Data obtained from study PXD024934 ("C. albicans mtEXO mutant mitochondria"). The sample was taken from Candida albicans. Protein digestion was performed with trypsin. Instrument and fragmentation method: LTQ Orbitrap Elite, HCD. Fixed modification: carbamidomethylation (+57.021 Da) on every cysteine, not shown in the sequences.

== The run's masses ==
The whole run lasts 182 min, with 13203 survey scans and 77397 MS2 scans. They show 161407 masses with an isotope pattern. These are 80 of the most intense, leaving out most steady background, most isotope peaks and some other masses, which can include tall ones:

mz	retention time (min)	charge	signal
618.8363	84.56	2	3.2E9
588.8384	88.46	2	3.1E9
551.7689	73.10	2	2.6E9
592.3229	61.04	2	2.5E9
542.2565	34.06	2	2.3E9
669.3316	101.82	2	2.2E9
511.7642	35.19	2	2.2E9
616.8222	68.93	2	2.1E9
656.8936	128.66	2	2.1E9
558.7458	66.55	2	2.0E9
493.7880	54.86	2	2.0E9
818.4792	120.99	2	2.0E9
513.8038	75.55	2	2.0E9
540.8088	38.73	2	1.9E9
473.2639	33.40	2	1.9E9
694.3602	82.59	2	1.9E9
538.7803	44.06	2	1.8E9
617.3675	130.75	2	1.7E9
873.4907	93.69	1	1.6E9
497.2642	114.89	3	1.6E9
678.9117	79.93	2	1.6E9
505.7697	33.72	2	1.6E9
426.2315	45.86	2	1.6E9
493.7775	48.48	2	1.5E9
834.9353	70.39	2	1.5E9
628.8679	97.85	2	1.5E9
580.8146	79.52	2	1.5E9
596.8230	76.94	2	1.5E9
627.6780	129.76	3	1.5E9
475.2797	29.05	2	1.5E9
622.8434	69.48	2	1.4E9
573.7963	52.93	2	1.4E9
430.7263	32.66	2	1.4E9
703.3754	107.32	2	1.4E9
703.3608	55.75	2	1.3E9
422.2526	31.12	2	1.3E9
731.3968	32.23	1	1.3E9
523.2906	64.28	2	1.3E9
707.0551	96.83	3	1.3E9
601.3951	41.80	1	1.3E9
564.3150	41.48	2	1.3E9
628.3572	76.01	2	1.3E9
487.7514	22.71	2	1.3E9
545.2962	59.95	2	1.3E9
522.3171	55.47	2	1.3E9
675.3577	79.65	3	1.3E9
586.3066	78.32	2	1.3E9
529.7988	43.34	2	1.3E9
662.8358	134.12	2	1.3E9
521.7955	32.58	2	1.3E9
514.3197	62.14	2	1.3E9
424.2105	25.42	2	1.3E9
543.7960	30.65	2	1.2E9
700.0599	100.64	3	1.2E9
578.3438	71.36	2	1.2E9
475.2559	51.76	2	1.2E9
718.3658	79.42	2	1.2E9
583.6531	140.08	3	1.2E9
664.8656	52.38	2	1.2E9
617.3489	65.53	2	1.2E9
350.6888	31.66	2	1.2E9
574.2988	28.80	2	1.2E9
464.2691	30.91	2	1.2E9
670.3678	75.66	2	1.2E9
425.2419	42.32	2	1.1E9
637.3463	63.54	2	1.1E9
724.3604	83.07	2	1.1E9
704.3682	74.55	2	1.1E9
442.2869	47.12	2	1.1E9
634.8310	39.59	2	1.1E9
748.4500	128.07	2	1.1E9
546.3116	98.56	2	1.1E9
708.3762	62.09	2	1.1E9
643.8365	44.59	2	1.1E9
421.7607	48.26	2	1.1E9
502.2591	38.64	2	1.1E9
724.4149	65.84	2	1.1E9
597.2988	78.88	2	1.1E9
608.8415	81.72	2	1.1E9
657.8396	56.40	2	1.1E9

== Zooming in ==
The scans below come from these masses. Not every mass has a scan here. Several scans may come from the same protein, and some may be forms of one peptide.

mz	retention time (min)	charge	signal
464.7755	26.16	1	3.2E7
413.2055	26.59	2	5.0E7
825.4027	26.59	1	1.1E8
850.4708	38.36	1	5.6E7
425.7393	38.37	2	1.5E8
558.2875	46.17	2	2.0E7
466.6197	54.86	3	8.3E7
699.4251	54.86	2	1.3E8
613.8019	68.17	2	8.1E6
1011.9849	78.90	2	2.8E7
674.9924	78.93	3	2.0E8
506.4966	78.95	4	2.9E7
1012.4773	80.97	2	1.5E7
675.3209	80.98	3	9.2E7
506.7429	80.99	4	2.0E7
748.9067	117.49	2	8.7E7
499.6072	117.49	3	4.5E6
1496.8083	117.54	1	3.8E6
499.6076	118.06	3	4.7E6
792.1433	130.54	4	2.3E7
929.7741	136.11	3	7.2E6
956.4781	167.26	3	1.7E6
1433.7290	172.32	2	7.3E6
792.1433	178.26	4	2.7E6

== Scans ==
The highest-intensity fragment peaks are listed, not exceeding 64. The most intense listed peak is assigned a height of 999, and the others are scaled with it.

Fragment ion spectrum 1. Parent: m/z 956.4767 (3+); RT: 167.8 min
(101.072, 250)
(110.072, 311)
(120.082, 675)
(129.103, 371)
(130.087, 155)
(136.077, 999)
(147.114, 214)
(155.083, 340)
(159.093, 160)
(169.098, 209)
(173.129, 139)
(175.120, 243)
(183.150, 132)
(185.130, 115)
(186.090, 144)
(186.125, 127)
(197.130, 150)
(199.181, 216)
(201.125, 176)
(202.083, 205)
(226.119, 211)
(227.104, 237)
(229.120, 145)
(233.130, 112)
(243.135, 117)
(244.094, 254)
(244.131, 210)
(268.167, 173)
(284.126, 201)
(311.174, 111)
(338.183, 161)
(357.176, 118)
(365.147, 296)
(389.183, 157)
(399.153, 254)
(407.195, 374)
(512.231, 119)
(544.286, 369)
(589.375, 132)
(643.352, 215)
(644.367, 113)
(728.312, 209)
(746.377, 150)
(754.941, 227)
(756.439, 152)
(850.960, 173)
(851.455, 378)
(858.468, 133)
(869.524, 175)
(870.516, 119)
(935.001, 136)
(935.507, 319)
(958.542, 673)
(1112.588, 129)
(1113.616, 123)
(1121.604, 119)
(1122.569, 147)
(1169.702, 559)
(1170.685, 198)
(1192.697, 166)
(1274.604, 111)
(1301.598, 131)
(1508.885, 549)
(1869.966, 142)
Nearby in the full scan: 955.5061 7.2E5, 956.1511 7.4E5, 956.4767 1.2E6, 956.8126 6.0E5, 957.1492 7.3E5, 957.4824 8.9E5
First choice: SNYIFN[+0.9840]STIDGIEDADQILLVGTNPR via the M+1 peak (prob. 70%); SNYIFNSTIDGIEDADQ[+0.9840]ILLVGTNPR via the M+1 peak (prob. 15%); SNYIFNSTIDGIEDADQILLVGTNPR via the M+2 peak (prob. 5%)
Assignments (best match):
imm(Y)	136.08
imm(F)	120.08
y5	544.29
b3	365.15
imm(Q)	101.07
y1	175.12
y6	643.35
b2	202.08
y8	869.52
y7	756.44
int. DQI	357.18

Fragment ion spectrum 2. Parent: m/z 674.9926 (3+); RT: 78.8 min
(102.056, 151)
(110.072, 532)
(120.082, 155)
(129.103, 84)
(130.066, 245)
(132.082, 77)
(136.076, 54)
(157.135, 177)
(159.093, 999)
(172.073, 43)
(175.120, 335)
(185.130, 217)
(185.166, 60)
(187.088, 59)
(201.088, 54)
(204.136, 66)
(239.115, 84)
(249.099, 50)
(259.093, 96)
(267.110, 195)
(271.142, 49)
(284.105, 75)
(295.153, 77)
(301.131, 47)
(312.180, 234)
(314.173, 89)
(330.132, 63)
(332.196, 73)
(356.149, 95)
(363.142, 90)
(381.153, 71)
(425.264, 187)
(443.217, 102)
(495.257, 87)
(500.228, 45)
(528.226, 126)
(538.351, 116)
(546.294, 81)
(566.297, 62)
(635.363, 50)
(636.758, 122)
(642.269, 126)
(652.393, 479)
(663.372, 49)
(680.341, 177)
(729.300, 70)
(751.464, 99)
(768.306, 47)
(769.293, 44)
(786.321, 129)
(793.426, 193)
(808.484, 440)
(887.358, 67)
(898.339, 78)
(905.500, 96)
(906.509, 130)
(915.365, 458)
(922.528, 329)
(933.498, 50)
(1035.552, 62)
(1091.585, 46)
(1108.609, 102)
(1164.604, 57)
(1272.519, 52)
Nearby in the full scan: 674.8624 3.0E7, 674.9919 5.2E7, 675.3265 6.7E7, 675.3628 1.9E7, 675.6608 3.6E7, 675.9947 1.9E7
First choice: HENFNSGEWNGVNLLHR (prob. 99%)
Assignments:
imm(W)	159.09
imm(H)	110.07
y5	652.39
b8	915.37
y7	808.48
y1	175.12
y8	922.53
y2	312.18
b2	267.11
y3	425.26
imm(F)	120.08
imm(E)	102.06
b7	786.32
b4	528.23
b5	642.27
b11^2	636.76
y4	538.35
y9	1108.61
y6	751.46
y8-17	905.50
b6-18^2	356.15
b3-18	363.14
a2	239.12
y9-17^2	546.29
b8-17	898.34
y2-17	295.15
b3	381.15
b6	729.30
b11	1272.52
y5-17	635.36
b2-18	249.10
int. NGV	271.14
b7-18	768.31
int. WN	301.13
y9-17	1091.59
a4	500.23
b7-17	769.29
int. NG	172.07
Likely also present: LAEEIINAYQGK (2+, m/z 674.86): b2 185.13, y2 204.14, b3 314.17, y3 332.20, b4 443.22, y4 495.26, y5 566.30, y6 680.34, y7 793.43, y8 906.51, y9 1035.55, y10 1164.60

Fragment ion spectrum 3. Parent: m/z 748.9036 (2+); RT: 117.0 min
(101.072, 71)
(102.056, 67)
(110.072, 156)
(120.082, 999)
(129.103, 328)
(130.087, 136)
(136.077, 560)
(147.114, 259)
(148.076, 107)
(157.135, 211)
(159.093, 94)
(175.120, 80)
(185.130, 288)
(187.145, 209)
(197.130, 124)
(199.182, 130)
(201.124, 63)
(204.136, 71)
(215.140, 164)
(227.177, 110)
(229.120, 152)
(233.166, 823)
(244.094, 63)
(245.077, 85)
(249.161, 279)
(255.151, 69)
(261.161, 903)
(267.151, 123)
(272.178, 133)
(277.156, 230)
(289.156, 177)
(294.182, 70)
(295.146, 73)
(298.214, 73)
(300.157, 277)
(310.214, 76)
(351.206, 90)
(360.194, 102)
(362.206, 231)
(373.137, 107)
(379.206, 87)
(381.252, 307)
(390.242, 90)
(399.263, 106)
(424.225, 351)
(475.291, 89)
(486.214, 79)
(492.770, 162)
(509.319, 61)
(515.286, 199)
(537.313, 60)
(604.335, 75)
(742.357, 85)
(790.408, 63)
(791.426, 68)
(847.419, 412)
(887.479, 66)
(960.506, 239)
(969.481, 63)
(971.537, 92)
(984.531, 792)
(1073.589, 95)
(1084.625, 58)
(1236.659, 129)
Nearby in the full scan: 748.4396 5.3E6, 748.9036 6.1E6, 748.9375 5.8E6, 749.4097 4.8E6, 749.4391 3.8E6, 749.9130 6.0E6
First choice: FIYLLGADEITNK (prob. 90%)
Assignments:
imm(F)	120.08
b2	261.16
a2	233.17
imm(Y)	136.08
y8	847.42
b3	424.23
y1-18	129.10
int. IY-28	249.16
y1	147.11
y9	960.51
y3	362.21
int. IY	277.16
int. IT-28	187.15
int. IT	215.14
y1-17	130.09
int. LL-28	199.18
b11	1236.66
int. IT-18	197.13
int. LL	227.18
int. GADE	373.14
y10	1073.59
int. IYL	390.24
y4	475.29
int. DE	245.08
y5	604.34
imm(E)	102.06
int. GAD	244.09
a4	509.32
b4	537.31
Likely also present: AILTIPPNLAYGPR (2+, m/z 748.44): y1 175.12, b2 185.13, b3 298.21, b4 399.26, y8 887.48, y9 984.53

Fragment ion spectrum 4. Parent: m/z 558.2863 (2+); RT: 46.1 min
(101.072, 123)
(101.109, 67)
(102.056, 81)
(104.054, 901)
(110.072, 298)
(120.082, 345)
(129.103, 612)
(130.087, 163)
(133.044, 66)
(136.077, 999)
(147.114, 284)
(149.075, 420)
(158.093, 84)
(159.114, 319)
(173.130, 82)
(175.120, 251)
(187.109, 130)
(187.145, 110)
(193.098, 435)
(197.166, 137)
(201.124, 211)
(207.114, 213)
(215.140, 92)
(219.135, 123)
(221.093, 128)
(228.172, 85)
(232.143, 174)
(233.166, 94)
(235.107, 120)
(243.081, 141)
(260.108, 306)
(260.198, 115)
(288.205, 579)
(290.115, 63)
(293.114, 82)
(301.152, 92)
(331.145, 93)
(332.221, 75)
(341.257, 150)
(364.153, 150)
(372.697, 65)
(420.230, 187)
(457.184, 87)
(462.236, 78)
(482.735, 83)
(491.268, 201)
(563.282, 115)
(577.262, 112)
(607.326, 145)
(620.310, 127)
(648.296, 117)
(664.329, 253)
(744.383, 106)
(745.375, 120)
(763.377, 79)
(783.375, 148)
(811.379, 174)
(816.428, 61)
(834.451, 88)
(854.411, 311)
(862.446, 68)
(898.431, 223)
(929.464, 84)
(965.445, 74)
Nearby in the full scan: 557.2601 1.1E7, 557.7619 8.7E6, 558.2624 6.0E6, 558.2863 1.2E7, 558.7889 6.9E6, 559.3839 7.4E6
First choice: SVNAHGFDIR (prob. 99%)
Assignments:
y2	288.21
imm(F)	120.08
a2	159.11
imm(H)	110.07
y1	175.12
y5	607.33
b2	187.11
y6	744.38
b3	301.15
int. HGFD	457.18
y8	929.46
y1-17	158.09
y6^2	372.70

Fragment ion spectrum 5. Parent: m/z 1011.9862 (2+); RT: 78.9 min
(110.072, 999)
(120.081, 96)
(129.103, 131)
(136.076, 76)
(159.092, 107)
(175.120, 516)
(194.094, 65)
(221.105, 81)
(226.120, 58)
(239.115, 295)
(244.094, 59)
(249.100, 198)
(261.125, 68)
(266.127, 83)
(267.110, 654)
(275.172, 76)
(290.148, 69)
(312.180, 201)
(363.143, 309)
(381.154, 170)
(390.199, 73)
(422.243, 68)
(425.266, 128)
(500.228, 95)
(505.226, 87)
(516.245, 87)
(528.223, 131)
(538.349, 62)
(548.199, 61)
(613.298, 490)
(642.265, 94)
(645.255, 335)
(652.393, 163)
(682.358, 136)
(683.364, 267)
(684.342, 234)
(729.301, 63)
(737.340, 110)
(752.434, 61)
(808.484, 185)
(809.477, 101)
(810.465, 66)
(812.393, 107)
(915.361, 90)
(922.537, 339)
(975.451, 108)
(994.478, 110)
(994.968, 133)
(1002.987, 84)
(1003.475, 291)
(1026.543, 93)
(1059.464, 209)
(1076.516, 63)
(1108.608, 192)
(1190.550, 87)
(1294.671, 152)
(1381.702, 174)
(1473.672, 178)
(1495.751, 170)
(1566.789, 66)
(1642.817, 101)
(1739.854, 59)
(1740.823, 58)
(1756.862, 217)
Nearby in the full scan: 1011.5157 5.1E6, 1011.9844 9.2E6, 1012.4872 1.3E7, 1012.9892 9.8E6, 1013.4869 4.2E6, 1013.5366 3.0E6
The same neutral mass as scan 2, in a different charge state and at about the same time. Recurring here: that scan's b8, y1, y2, y3, y4, y5, y7 and y9.
First choice: HENFNSGEWNGVNLLHR (prob. 99%)
Assignments:
imm(H)	110.07
b2	267.11
y1	175.12
b3-18	363.14
a2	239.12
prec-17^2	1003.48
y15	1756.86
y2	312.18
b2-18	249.10
y9	1108.61
y7	808.48
y12	1381.70
b3	381.15
y13	1495.75
y5	652.39
y11	1294.67
b4	528.22
y3	425.27
imm(W)	159.09
y14	1642.82
imm(F)	120.08
a4	500.23
b5	642.27
b8	915.36
prec-18^2	1002.99
b6	729.30
y4	538.35
int. EN	244.09

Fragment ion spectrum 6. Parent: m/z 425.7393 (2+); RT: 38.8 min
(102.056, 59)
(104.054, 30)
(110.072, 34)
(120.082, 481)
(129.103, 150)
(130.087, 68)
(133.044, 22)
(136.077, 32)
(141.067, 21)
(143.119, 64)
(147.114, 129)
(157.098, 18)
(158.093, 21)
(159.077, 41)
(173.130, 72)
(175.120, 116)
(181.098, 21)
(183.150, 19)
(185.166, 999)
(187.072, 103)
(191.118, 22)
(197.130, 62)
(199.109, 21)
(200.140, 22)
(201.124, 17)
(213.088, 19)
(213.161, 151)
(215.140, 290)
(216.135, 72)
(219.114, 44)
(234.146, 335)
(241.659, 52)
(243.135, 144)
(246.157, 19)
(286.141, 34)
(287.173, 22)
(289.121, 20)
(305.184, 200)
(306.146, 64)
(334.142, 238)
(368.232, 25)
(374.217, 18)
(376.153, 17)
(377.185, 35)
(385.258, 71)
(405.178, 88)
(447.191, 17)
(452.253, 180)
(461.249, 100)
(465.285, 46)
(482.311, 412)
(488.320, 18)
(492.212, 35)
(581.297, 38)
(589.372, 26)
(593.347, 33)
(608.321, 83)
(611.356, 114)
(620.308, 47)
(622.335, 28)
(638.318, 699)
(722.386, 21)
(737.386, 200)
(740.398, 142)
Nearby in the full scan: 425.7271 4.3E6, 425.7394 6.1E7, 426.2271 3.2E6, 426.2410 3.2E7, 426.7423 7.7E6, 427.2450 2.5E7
First choice: LVGEFASK (prob. 99%)
Assignments:
a2	185.17
y6	638.32
imm(F)	120.08
y2	234.15
int. GEF	334.14
y3	305.18
y7	737.39
y4	452.25
b2	213.16
y1-18	129.10
y1	147.11
int. GE	187.07
int. GEFA	405.18
y2-18	216.14
y1-17	130.09
int. FAS	306.15
imm(E)	102.06
y6-18	620.31
int. FA	219.11
int. AS	159.08
y5	581.30
int. VGE	286.14
int. FA-28	191.12
y3-18	287.17
int. AS-18	141.07
int. VG	157.10

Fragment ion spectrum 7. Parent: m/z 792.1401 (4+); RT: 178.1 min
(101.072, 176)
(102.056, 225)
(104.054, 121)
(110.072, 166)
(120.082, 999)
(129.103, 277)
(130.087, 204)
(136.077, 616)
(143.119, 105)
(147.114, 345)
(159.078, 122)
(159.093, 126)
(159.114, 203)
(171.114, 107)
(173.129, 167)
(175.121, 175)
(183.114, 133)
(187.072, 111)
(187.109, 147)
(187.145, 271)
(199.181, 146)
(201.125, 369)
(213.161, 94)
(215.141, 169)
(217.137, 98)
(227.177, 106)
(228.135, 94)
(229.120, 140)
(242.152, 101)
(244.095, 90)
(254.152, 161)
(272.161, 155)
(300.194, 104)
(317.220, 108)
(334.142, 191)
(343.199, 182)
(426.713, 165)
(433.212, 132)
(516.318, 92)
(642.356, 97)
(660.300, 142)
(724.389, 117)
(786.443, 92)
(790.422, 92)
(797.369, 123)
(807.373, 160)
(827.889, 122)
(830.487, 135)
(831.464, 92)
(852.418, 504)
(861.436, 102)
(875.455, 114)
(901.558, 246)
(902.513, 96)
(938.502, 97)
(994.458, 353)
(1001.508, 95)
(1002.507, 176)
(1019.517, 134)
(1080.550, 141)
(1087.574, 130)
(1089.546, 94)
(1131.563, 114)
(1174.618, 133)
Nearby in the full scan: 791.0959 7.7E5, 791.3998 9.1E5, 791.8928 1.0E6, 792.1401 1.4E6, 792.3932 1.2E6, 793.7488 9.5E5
First choice: DAFVVYQGHHGDLGASFADVILPGSAYTEK via the M+1 peak (prob. 60%)
Assignments:
imm(F)	120.08
imm(Y)	136.08
y8	852.42
b19^2	994.46
y1	147.11
y1-18	129.10
imm(E)	102.06
y1-17	130.09
b3	334.14
imm(Q)	101.07
imm(H)	110.07
y8^2	426.71
b4	433.21
a2	159.08
b16^2	827.89
b2	187.07
int. LGA	242.15

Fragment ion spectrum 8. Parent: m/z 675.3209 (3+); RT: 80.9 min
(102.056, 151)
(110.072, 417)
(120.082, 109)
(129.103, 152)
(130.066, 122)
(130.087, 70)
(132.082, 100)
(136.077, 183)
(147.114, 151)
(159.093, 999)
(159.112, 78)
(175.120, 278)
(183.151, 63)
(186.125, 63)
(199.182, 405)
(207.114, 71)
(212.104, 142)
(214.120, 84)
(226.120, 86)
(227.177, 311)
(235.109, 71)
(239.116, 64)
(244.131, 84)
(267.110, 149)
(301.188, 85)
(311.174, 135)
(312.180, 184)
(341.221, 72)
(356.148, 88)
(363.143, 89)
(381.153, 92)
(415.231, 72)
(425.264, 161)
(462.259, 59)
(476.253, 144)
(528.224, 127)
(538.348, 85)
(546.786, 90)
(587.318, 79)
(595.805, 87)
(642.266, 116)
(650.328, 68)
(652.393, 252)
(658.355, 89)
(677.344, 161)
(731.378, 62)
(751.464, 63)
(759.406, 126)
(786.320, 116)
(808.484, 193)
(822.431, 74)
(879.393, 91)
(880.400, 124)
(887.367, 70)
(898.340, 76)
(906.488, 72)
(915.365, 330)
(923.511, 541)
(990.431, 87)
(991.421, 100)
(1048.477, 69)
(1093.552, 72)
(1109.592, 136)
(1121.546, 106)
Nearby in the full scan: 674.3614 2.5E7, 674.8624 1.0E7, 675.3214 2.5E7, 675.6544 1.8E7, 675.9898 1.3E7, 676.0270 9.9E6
Compared with scan 5, this peptide measures about 0.98 Da heavier. Shared peaks include that scan's b5, b8, y1, y2, y3, y4, y5 and y7. Moved by the same mass: that scan's y9 to 1109.59.
First choice: HENFNSGEWN[+0.9840]GVNLLHR (prob. 99%)
Assignments:
imm(W)	159.09
y8	923.51
imm(H)	110.07
int. LL-28	199.18
b8	915.37
int. LL	227.18
y1	175.12
y5	652.39
y7	808.48
y2	312.18
y3	425.26
imm(E)	102.06
b2	267.11
y9	1109.59
b4	528.22
b5	642.27
b7	786.32
imm(F)	120.08
b3	381.15
y9-17^2	546.79
b3-18	363.14
b6-18^2	356.15
y4	538.35
int. VN	214.12
b8-17	898.34
int. NLL	341.22
y8-17	906.49
a8	887.37
a2	239.12
int. VN-28	186.13
y6	751.46
y8^2	462.26

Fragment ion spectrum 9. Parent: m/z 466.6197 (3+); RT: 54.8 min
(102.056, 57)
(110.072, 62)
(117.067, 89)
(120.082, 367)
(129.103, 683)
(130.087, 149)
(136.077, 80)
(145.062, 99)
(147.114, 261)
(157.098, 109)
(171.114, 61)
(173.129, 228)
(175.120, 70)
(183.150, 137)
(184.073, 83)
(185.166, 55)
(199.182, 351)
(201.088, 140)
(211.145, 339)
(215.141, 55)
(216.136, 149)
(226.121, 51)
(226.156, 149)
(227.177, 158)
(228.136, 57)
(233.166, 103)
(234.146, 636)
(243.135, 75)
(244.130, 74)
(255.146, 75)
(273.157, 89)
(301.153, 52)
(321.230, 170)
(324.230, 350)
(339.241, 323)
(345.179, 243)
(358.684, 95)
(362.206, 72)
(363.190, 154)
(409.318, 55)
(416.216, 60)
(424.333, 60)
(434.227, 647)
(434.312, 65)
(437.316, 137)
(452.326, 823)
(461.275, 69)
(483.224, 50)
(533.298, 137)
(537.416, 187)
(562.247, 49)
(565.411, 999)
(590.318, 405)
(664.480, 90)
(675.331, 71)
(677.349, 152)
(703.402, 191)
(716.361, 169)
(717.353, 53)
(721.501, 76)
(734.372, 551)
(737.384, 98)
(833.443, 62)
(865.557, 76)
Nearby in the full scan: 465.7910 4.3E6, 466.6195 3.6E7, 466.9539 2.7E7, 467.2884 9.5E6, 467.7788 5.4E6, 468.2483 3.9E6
First choice: KPLIIVGSGVAESK (prob. 99%)
Assignments:
b5	565.41
b4	452.33
y1-18	129.10
y4	434.23
y2	234.15
y8	734.37
y6	590.32
int. LI-28	199.18
b6-17^2	324.23
int. PL	211.15
b3	339.24
y1	147.11
y3-18	345.18
a5	537.42
b3-18	321.23
y8-18	716.36
int. LI	227.18
y3	363.19
y7	677.35
b2	226.16
y1-17	130.09
y2-18	216.14
int. AE	201.09
y5	533.30
int. PLII	437.32
int. PL-28	183.15
int. VG	157.10
int. GS	145.06
y8-18^2	358.68
b6	664.48
int. GS-28	117.07
b7	721.50
b9	865.56
int. VGS	244.13
b4-18	434.31
y9	833.44
int. VA	171.11
y4-18	416.22
a4	424.33
int. GVA	228.14
imm(E)	102.06
int. VGSG	301.15
int. VGS-18	226.12

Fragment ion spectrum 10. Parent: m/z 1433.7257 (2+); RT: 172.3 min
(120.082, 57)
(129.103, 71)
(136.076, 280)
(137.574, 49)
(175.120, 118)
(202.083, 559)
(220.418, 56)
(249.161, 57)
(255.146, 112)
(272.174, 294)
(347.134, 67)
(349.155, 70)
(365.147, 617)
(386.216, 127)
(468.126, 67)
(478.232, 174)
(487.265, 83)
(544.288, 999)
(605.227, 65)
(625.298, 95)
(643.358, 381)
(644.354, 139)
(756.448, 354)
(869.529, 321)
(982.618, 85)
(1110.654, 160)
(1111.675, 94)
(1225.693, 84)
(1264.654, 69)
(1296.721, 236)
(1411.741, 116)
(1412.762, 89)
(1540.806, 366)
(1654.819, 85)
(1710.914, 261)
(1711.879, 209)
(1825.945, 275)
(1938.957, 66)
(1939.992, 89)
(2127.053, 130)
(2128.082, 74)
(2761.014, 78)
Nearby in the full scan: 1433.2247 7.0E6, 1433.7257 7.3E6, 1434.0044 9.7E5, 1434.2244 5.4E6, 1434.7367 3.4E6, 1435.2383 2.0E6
First choice: SNYIFNSTIDGIEDADQILLVGTNPR via the M+1 peak (prob. 98%)
Assignments:
y5	544.29
b3	365.15
b2	202.08
y6	643.36
y14	1540.81
y7	756.45
y8	869.53
y2	272.17
imm(Y)	136.08
y17	1825.95
y16	1710.91
y12	1296.72
b4	478.23
y10	1110.65
y20	2127.05
y3	386.22
y1	175.12
y13	1411.74
y2-17	255.15
b5	625.30
y9	982.62
y11	1225.69
y4	487.27
int. FNS	349.16
b3-18	347.13
imm(F)	120.08

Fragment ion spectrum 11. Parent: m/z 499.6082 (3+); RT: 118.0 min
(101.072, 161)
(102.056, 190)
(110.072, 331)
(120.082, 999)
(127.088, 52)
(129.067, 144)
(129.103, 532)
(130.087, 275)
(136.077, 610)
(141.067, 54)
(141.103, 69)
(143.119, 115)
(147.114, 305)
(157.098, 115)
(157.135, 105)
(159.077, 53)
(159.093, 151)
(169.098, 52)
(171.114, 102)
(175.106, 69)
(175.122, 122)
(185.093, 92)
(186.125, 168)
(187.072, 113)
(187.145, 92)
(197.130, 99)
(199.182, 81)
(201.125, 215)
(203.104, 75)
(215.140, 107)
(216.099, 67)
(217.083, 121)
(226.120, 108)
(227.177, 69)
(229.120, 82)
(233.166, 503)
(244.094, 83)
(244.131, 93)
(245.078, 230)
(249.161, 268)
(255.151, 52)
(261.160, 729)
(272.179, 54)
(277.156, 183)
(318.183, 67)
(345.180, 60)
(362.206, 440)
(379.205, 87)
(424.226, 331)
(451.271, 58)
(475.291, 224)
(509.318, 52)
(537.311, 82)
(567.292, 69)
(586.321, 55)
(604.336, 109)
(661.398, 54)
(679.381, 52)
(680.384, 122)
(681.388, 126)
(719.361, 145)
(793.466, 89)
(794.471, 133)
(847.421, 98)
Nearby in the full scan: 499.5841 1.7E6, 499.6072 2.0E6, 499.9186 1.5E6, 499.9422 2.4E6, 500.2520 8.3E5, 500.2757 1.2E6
The same neutral mass as scan 3, at another charge. Recurring here: scan 3's b2, b3, b4, y1, y3, y4, y5 and y8.
First choice: FIYLLGADEITNK (prob. 99%)
Assignments:
imm(F)	120.08
b2	261.16
imm(Y)	136.08
y1-18	129.10
a2	233.17
y3	362.21
b3	424.23
y1	147.11
y1-17	130.09
int. IY-28	249.16
int. DE	245.08
y4	475.29
imm(E)	102.06
int. IY	277.16
int. GA-28	101.07
y6	719.36
int. GA	129.07
int. DE-28	217.08
int. LG-28	143.12
int. AD	187.07
y5	604.34
int. IT	215.14
int. LG	171.11
int. IT-18	197.13
y8	847.42
y2-17	244.13
int. IT-28	187.15
int. GAD	244.09
b4	537.31
int. LL-28	199.18
int. LL	227.18
int. TN	216.10
y3-17	345.18
y5-18	586.32
int. AD-28	159.08
a4	509.32

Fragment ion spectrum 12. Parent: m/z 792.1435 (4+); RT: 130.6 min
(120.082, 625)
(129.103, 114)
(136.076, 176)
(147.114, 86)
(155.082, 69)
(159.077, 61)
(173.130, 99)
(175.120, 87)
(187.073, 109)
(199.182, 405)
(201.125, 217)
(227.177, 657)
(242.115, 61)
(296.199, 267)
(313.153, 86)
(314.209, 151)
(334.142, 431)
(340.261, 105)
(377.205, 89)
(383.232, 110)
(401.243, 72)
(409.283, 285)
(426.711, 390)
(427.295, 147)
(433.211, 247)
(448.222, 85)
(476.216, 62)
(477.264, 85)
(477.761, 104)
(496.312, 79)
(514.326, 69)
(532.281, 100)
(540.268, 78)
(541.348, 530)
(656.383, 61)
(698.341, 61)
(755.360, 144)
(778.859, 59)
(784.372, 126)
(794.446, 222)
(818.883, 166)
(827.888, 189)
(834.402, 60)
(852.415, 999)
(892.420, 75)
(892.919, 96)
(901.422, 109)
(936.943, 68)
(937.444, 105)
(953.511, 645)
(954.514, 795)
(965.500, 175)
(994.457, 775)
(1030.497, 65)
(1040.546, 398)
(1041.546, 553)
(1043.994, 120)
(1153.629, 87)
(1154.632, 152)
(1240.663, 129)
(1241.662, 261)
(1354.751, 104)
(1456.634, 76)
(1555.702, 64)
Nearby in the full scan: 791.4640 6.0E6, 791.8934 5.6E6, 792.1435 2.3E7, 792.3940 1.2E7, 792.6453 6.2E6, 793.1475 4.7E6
First choice: DAFVVYQGHHGDLGASFADVILPGSAYTEK via the M+1 peak (prob. 99%)
Assignments:
y8	852.42
b19^2	994.46
int. IL	227.18
imm(F)	120.08
b3	334.14
int. IL-28	199.18
y8^2	426.71
b4	433.21
b16^2	827.89
imm(Y)	136.08
y9	965.50
b16-18^2	818.88
y7	755.36
b15^2	784.37
b20^2	1043.99
y1-18	129.10
b2	187.07
b17^2	901.42
b18^2 13C	937.44
b5	532.28
b17-18^2 13C	892.92
y3	377.21
y1	147.11
int. PGSA	313.15
int. VYQG	448.22
y4	540.27
b17-18^2	892.42
int. PG	155.08
b18^2	936.94
int. PGSAY	476.22
y6	698.34
a2	159.08
int. PGS	242.12
y8-18	834.40

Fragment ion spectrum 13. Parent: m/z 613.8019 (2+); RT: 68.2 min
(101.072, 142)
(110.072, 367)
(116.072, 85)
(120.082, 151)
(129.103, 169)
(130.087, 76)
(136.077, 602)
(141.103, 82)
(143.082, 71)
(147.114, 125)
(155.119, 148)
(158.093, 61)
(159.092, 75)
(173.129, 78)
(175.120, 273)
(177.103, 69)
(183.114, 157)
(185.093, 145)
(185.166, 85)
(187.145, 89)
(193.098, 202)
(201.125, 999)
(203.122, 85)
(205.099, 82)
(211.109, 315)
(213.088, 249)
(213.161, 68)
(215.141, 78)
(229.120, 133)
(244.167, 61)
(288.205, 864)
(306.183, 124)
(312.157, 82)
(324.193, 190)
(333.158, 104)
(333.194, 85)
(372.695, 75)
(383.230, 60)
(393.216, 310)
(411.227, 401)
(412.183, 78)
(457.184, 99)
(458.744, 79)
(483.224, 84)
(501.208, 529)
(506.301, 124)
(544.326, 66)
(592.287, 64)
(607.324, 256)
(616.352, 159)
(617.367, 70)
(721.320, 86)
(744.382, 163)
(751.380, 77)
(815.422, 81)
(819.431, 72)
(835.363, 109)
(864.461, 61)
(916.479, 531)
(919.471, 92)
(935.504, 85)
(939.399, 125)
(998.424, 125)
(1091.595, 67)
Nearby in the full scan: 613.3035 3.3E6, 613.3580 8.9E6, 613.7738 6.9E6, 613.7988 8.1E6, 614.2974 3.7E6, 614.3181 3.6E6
Relative to scan 4, the neutral mass is about 111.03 Da heavier. Shared peaks include scan 4's y1, y2, y5, y6 and y6^2. Shifted by that mass: scan 4's b3 to 412.18 (b4 here).
First choice: [-17.0265]-QSVNAHGFDIR (prob. 95%); [-17.0265]-QVSNAHGFDIR (prob. 5%)
Assignments (best match):
y2	288.21
imm(H)	110.07
y1	175.12
y5	607.32
y6	744.38
imm(F)	120.08
imm(Q)	101.07
b9	939.40
int. HGFD	457.18
b5	483.22
y7	815.42
b4	412.18
y6^2	372.70
y1-17	158.09

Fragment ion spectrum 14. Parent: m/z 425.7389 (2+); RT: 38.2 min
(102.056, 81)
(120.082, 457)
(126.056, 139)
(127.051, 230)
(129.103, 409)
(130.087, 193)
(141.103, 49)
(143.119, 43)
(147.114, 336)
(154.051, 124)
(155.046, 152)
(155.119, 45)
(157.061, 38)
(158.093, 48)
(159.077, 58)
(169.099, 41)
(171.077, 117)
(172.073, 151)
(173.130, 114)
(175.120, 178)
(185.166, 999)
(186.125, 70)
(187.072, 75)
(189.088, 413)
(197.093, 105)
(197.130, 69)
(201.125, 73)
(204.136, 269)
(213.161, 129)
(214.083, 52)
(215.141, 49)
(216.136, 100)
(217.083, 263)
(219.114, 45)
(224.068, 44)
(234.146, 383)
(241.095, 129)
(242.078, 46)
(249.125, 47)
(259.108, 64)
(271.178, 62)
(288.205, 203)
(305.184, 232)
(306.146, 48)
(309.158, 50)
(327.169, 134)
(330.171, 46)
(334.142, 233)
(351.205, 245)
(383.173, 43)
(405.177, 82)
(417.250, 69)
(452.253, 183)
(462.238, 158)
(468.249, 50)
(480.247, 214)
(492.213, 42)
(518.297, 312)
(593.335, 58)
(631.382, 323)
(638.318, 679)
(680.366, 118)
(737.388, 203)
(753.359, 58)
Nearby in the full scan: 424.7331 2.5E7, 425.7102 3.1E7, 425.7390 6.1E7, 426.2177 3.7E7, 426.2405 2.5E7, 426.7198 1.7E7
Same precursor as scan 6. Shared peaks include scan 6's b2, y1, y2, y3, y4, y6 and y7.
First choice: LVGEFASK (prob. 99%)
Assignments:
a2	185.17
y6	638.32
imm(F)	120.08
y1-18	129.10
y2	234.15
y1	147.11
int. GEF	334.14
y3	305.18
y7	737.39
y1-17	130.09
y4	452.25
b2	213.16
y2-18	216.14
int. GEFA	405.18
imm(E)	102.06
int. FAS	306.15
Likely also present: SEITELR (2+, m/z 424.23): y1 175.12, b2 217.08, y2 288.21, b3 330.17, y3 417.25, y4 518.30, y5 631.38

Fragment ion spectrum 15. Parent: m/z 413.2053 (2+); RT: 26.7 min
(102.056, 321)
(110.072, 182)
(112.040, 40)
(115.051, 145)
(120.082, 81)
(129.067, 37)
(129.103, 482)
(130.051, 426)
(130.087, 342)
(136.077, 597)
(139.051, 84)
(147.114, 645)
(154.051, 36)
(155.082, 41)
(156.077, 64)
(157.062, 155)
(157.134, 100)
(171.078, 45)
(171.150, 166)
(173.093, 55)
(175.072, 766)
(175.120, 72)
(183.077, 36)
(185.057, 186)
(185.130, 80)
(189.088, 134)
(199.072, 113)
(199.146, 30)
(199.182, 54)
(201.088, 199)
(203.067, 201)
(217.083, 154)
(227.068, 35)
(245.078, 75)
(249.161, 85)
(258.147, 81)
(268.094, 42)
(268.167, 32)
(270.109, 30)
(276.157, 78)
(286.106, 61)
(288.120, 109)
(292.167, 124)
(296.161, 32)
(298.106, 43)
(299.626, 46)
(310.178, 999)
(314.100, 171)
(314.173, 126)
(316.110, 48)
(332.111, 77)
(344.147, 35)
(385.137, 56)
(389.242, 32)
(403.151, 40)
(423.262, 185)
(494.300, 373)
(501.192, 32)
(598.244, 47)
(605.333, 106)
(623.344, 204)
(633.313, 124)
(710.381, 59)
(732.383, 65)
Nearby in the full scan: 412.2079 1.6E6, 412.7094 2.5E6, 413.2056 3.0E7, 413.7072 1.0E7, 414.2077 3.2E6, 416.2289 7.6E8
First choice: DSEAIYK (prob. 99%)
Assignments:
y2	310.18
a2	175.07
y1	147.11
imm(Y)	136.08
y1-18	129.10
y4	494.30
y1-17	130.09
imm(E)	102.06
y5	623.34
b2	203.07
int. EA	201.09
b2-18	185.06
y3	423.26
b3-18	314.10
int. SE	217.08
int. SE-28	189.09
int. EAI	314.17
y2-18	292.17
int. SE-18	199.07
int. SEA	288.12
y5-18	605.33
int. AI-28	157.13
int. AI	185.13
b3	332.11
y6	710.38
b4-18	385.14
int. EA-28	173.09
b4	403.15
int. EA-18	183.08
int. EAI-18	296.16
int. SEA-18	270.11

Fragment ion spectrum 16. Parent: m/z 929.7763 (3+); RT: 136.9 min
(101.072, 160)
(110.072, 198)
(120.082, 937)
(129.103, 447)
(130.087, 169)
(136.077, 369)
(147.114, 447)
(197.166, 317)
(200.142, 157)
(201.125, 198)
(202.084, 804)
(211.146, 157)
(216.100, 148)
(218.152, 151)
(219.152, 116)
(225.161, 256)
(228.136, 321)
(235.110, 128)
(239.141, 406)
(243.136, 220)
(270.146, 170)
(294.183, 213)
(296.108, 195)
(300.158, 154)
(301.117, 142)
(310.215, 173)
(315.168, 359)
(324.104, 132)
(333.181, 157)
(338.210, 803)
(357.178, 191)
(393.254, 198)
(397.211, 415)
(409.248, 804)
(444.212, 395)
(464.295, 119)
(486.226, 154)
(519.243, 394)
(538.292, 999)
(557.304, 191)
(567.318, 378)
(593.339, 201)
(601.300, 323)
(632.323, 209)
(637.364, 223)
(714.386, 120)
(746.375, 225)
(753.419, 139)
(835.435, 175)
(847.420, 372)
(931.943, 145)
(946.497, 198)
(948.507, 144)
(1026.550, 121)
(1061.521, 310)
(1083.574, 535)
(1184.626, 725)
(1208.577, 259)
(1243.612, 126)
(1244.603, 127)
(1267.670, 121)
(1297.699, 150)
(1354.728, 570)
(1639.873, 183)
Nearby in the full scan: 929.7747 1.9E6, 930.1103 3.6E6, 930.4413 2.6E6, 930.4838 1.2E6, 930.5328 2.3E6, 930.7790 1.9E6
First choice: SNLEISSVGQDFNSTFDVTNLGEDAK (prob. 99%)
Assignments:
imm(F)	120.08
b2	202.08
y1-18	129.10
y1	147.11
b4	444.21
y5	519.24
y8	847.42
b3	315.17
y10	1061.52
y11	1208.58
y7	746.38
y6	632.32
y2-17	201.13
y9	946.50
int. NLE	357.18
b5	557.30
y1-17	130.09
imm(Q)	101.07
y3	333.18
y2-18	200.14
int. LGE	300.16
y2	218.15
int. GQD	301.12

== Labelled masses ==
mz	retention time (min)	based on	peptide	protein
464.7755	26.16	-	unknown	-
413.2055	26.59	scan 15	DSEAIYK	CAALFM_CR10140WA
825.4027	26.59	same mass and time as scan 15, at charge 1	DSEAIYK	CAALFM_CR10140WA
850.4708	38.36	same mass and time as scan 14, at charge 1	LVGEFASK	CAALFM_CR10140WA
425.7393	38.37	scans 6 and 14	LVGEFASK	CAALFM_CR10140WA
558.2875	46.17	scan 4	SVNAHGFDIR	CAALFM_CR10140WA
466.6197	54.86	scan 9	KPLIIVGSGVAESK	CAALFM_CR10140WA
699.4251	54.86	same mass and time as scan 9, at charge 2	KPLIIVGSGVAESK	CAALFM_CR10140WA
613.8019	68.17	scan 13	[-17.0265]-QSVNAHGFDIR	CAALFM_CR10140WA
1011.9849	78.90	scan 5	HENFNSGEWNGVNLLHR	CAALFM_CR10140WA
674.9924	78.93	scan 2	HENFNSGEWNGVNLLHR	CAALFM_CR10140WA
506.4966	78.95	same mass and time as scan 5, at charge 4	HENFNSGEWNGVNLLHR	CAALFM_CR10140WA
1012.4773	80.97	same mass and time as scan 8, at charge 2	HENFNSGEWN[+0.9840]GVNLLHR	CAALFM_CR10140WA
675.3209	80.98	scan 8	HENFNSGEWN[+0.9840]GVNLLHR	CAALFM_CR10140WA
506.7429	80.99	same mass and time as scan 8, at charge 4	HENFNSGEWN[+0.9840]GVNLLHR	CAALFM_CR10140WA
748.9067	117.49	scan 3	FIYLLGADEITNK	CAALFM_CR10140WA
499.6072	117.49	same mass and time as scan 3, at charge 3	FIYLLGADEITNK	CAALFM_CR10140WA
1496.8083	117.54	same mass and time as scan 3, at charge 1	FIYLLGADEITNK	CAALFM_CR10140WA
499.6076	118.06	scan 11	FIYLLGADEITNK	CAALFM_CR10140WA
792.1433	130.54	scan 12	DAFVVYQGHHGDLGASFADVILPGSAYTEK via the M+1 peak	CAALFM_CR10140WA
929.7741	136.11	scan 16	SNLEISSVGQDFNSTFDVTNLGEDAK	CAALFM_CR10140WA
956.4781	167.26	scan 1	SNYIFN[+0.9840]STIDGIEDADQILLVGTNPR via the M+1 peak (uncertain)	CAALFM_CR10140WA
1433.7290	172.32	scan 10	SNYIFNSTIDGIEDADQILLVGTNPR via the M+1 peak	CAALFM_CR10140WA
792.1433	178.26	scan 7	DAFVVYQGHHGDLGASFADVILPGSAYTEK via the M+1 peak (uncertain)	CAALFM_CR10140WA, if the peptide is right

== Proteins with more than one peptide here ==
- Scans 1, 2, 3, 4, 5, 6, 8, 9, 10, 11, 12, 13, 14, 15 and 16: 10 peptides of NADH-ubiquinone oxidoreductase 78 kDa subunit, mitochondrial (CAALFM_CR10140WA, A0A1D8PU51). These scans cover residues 369-405, 422-447, 466-511, 535-547 and 552-581 of its 720 residues. Scan 7 may belong here too.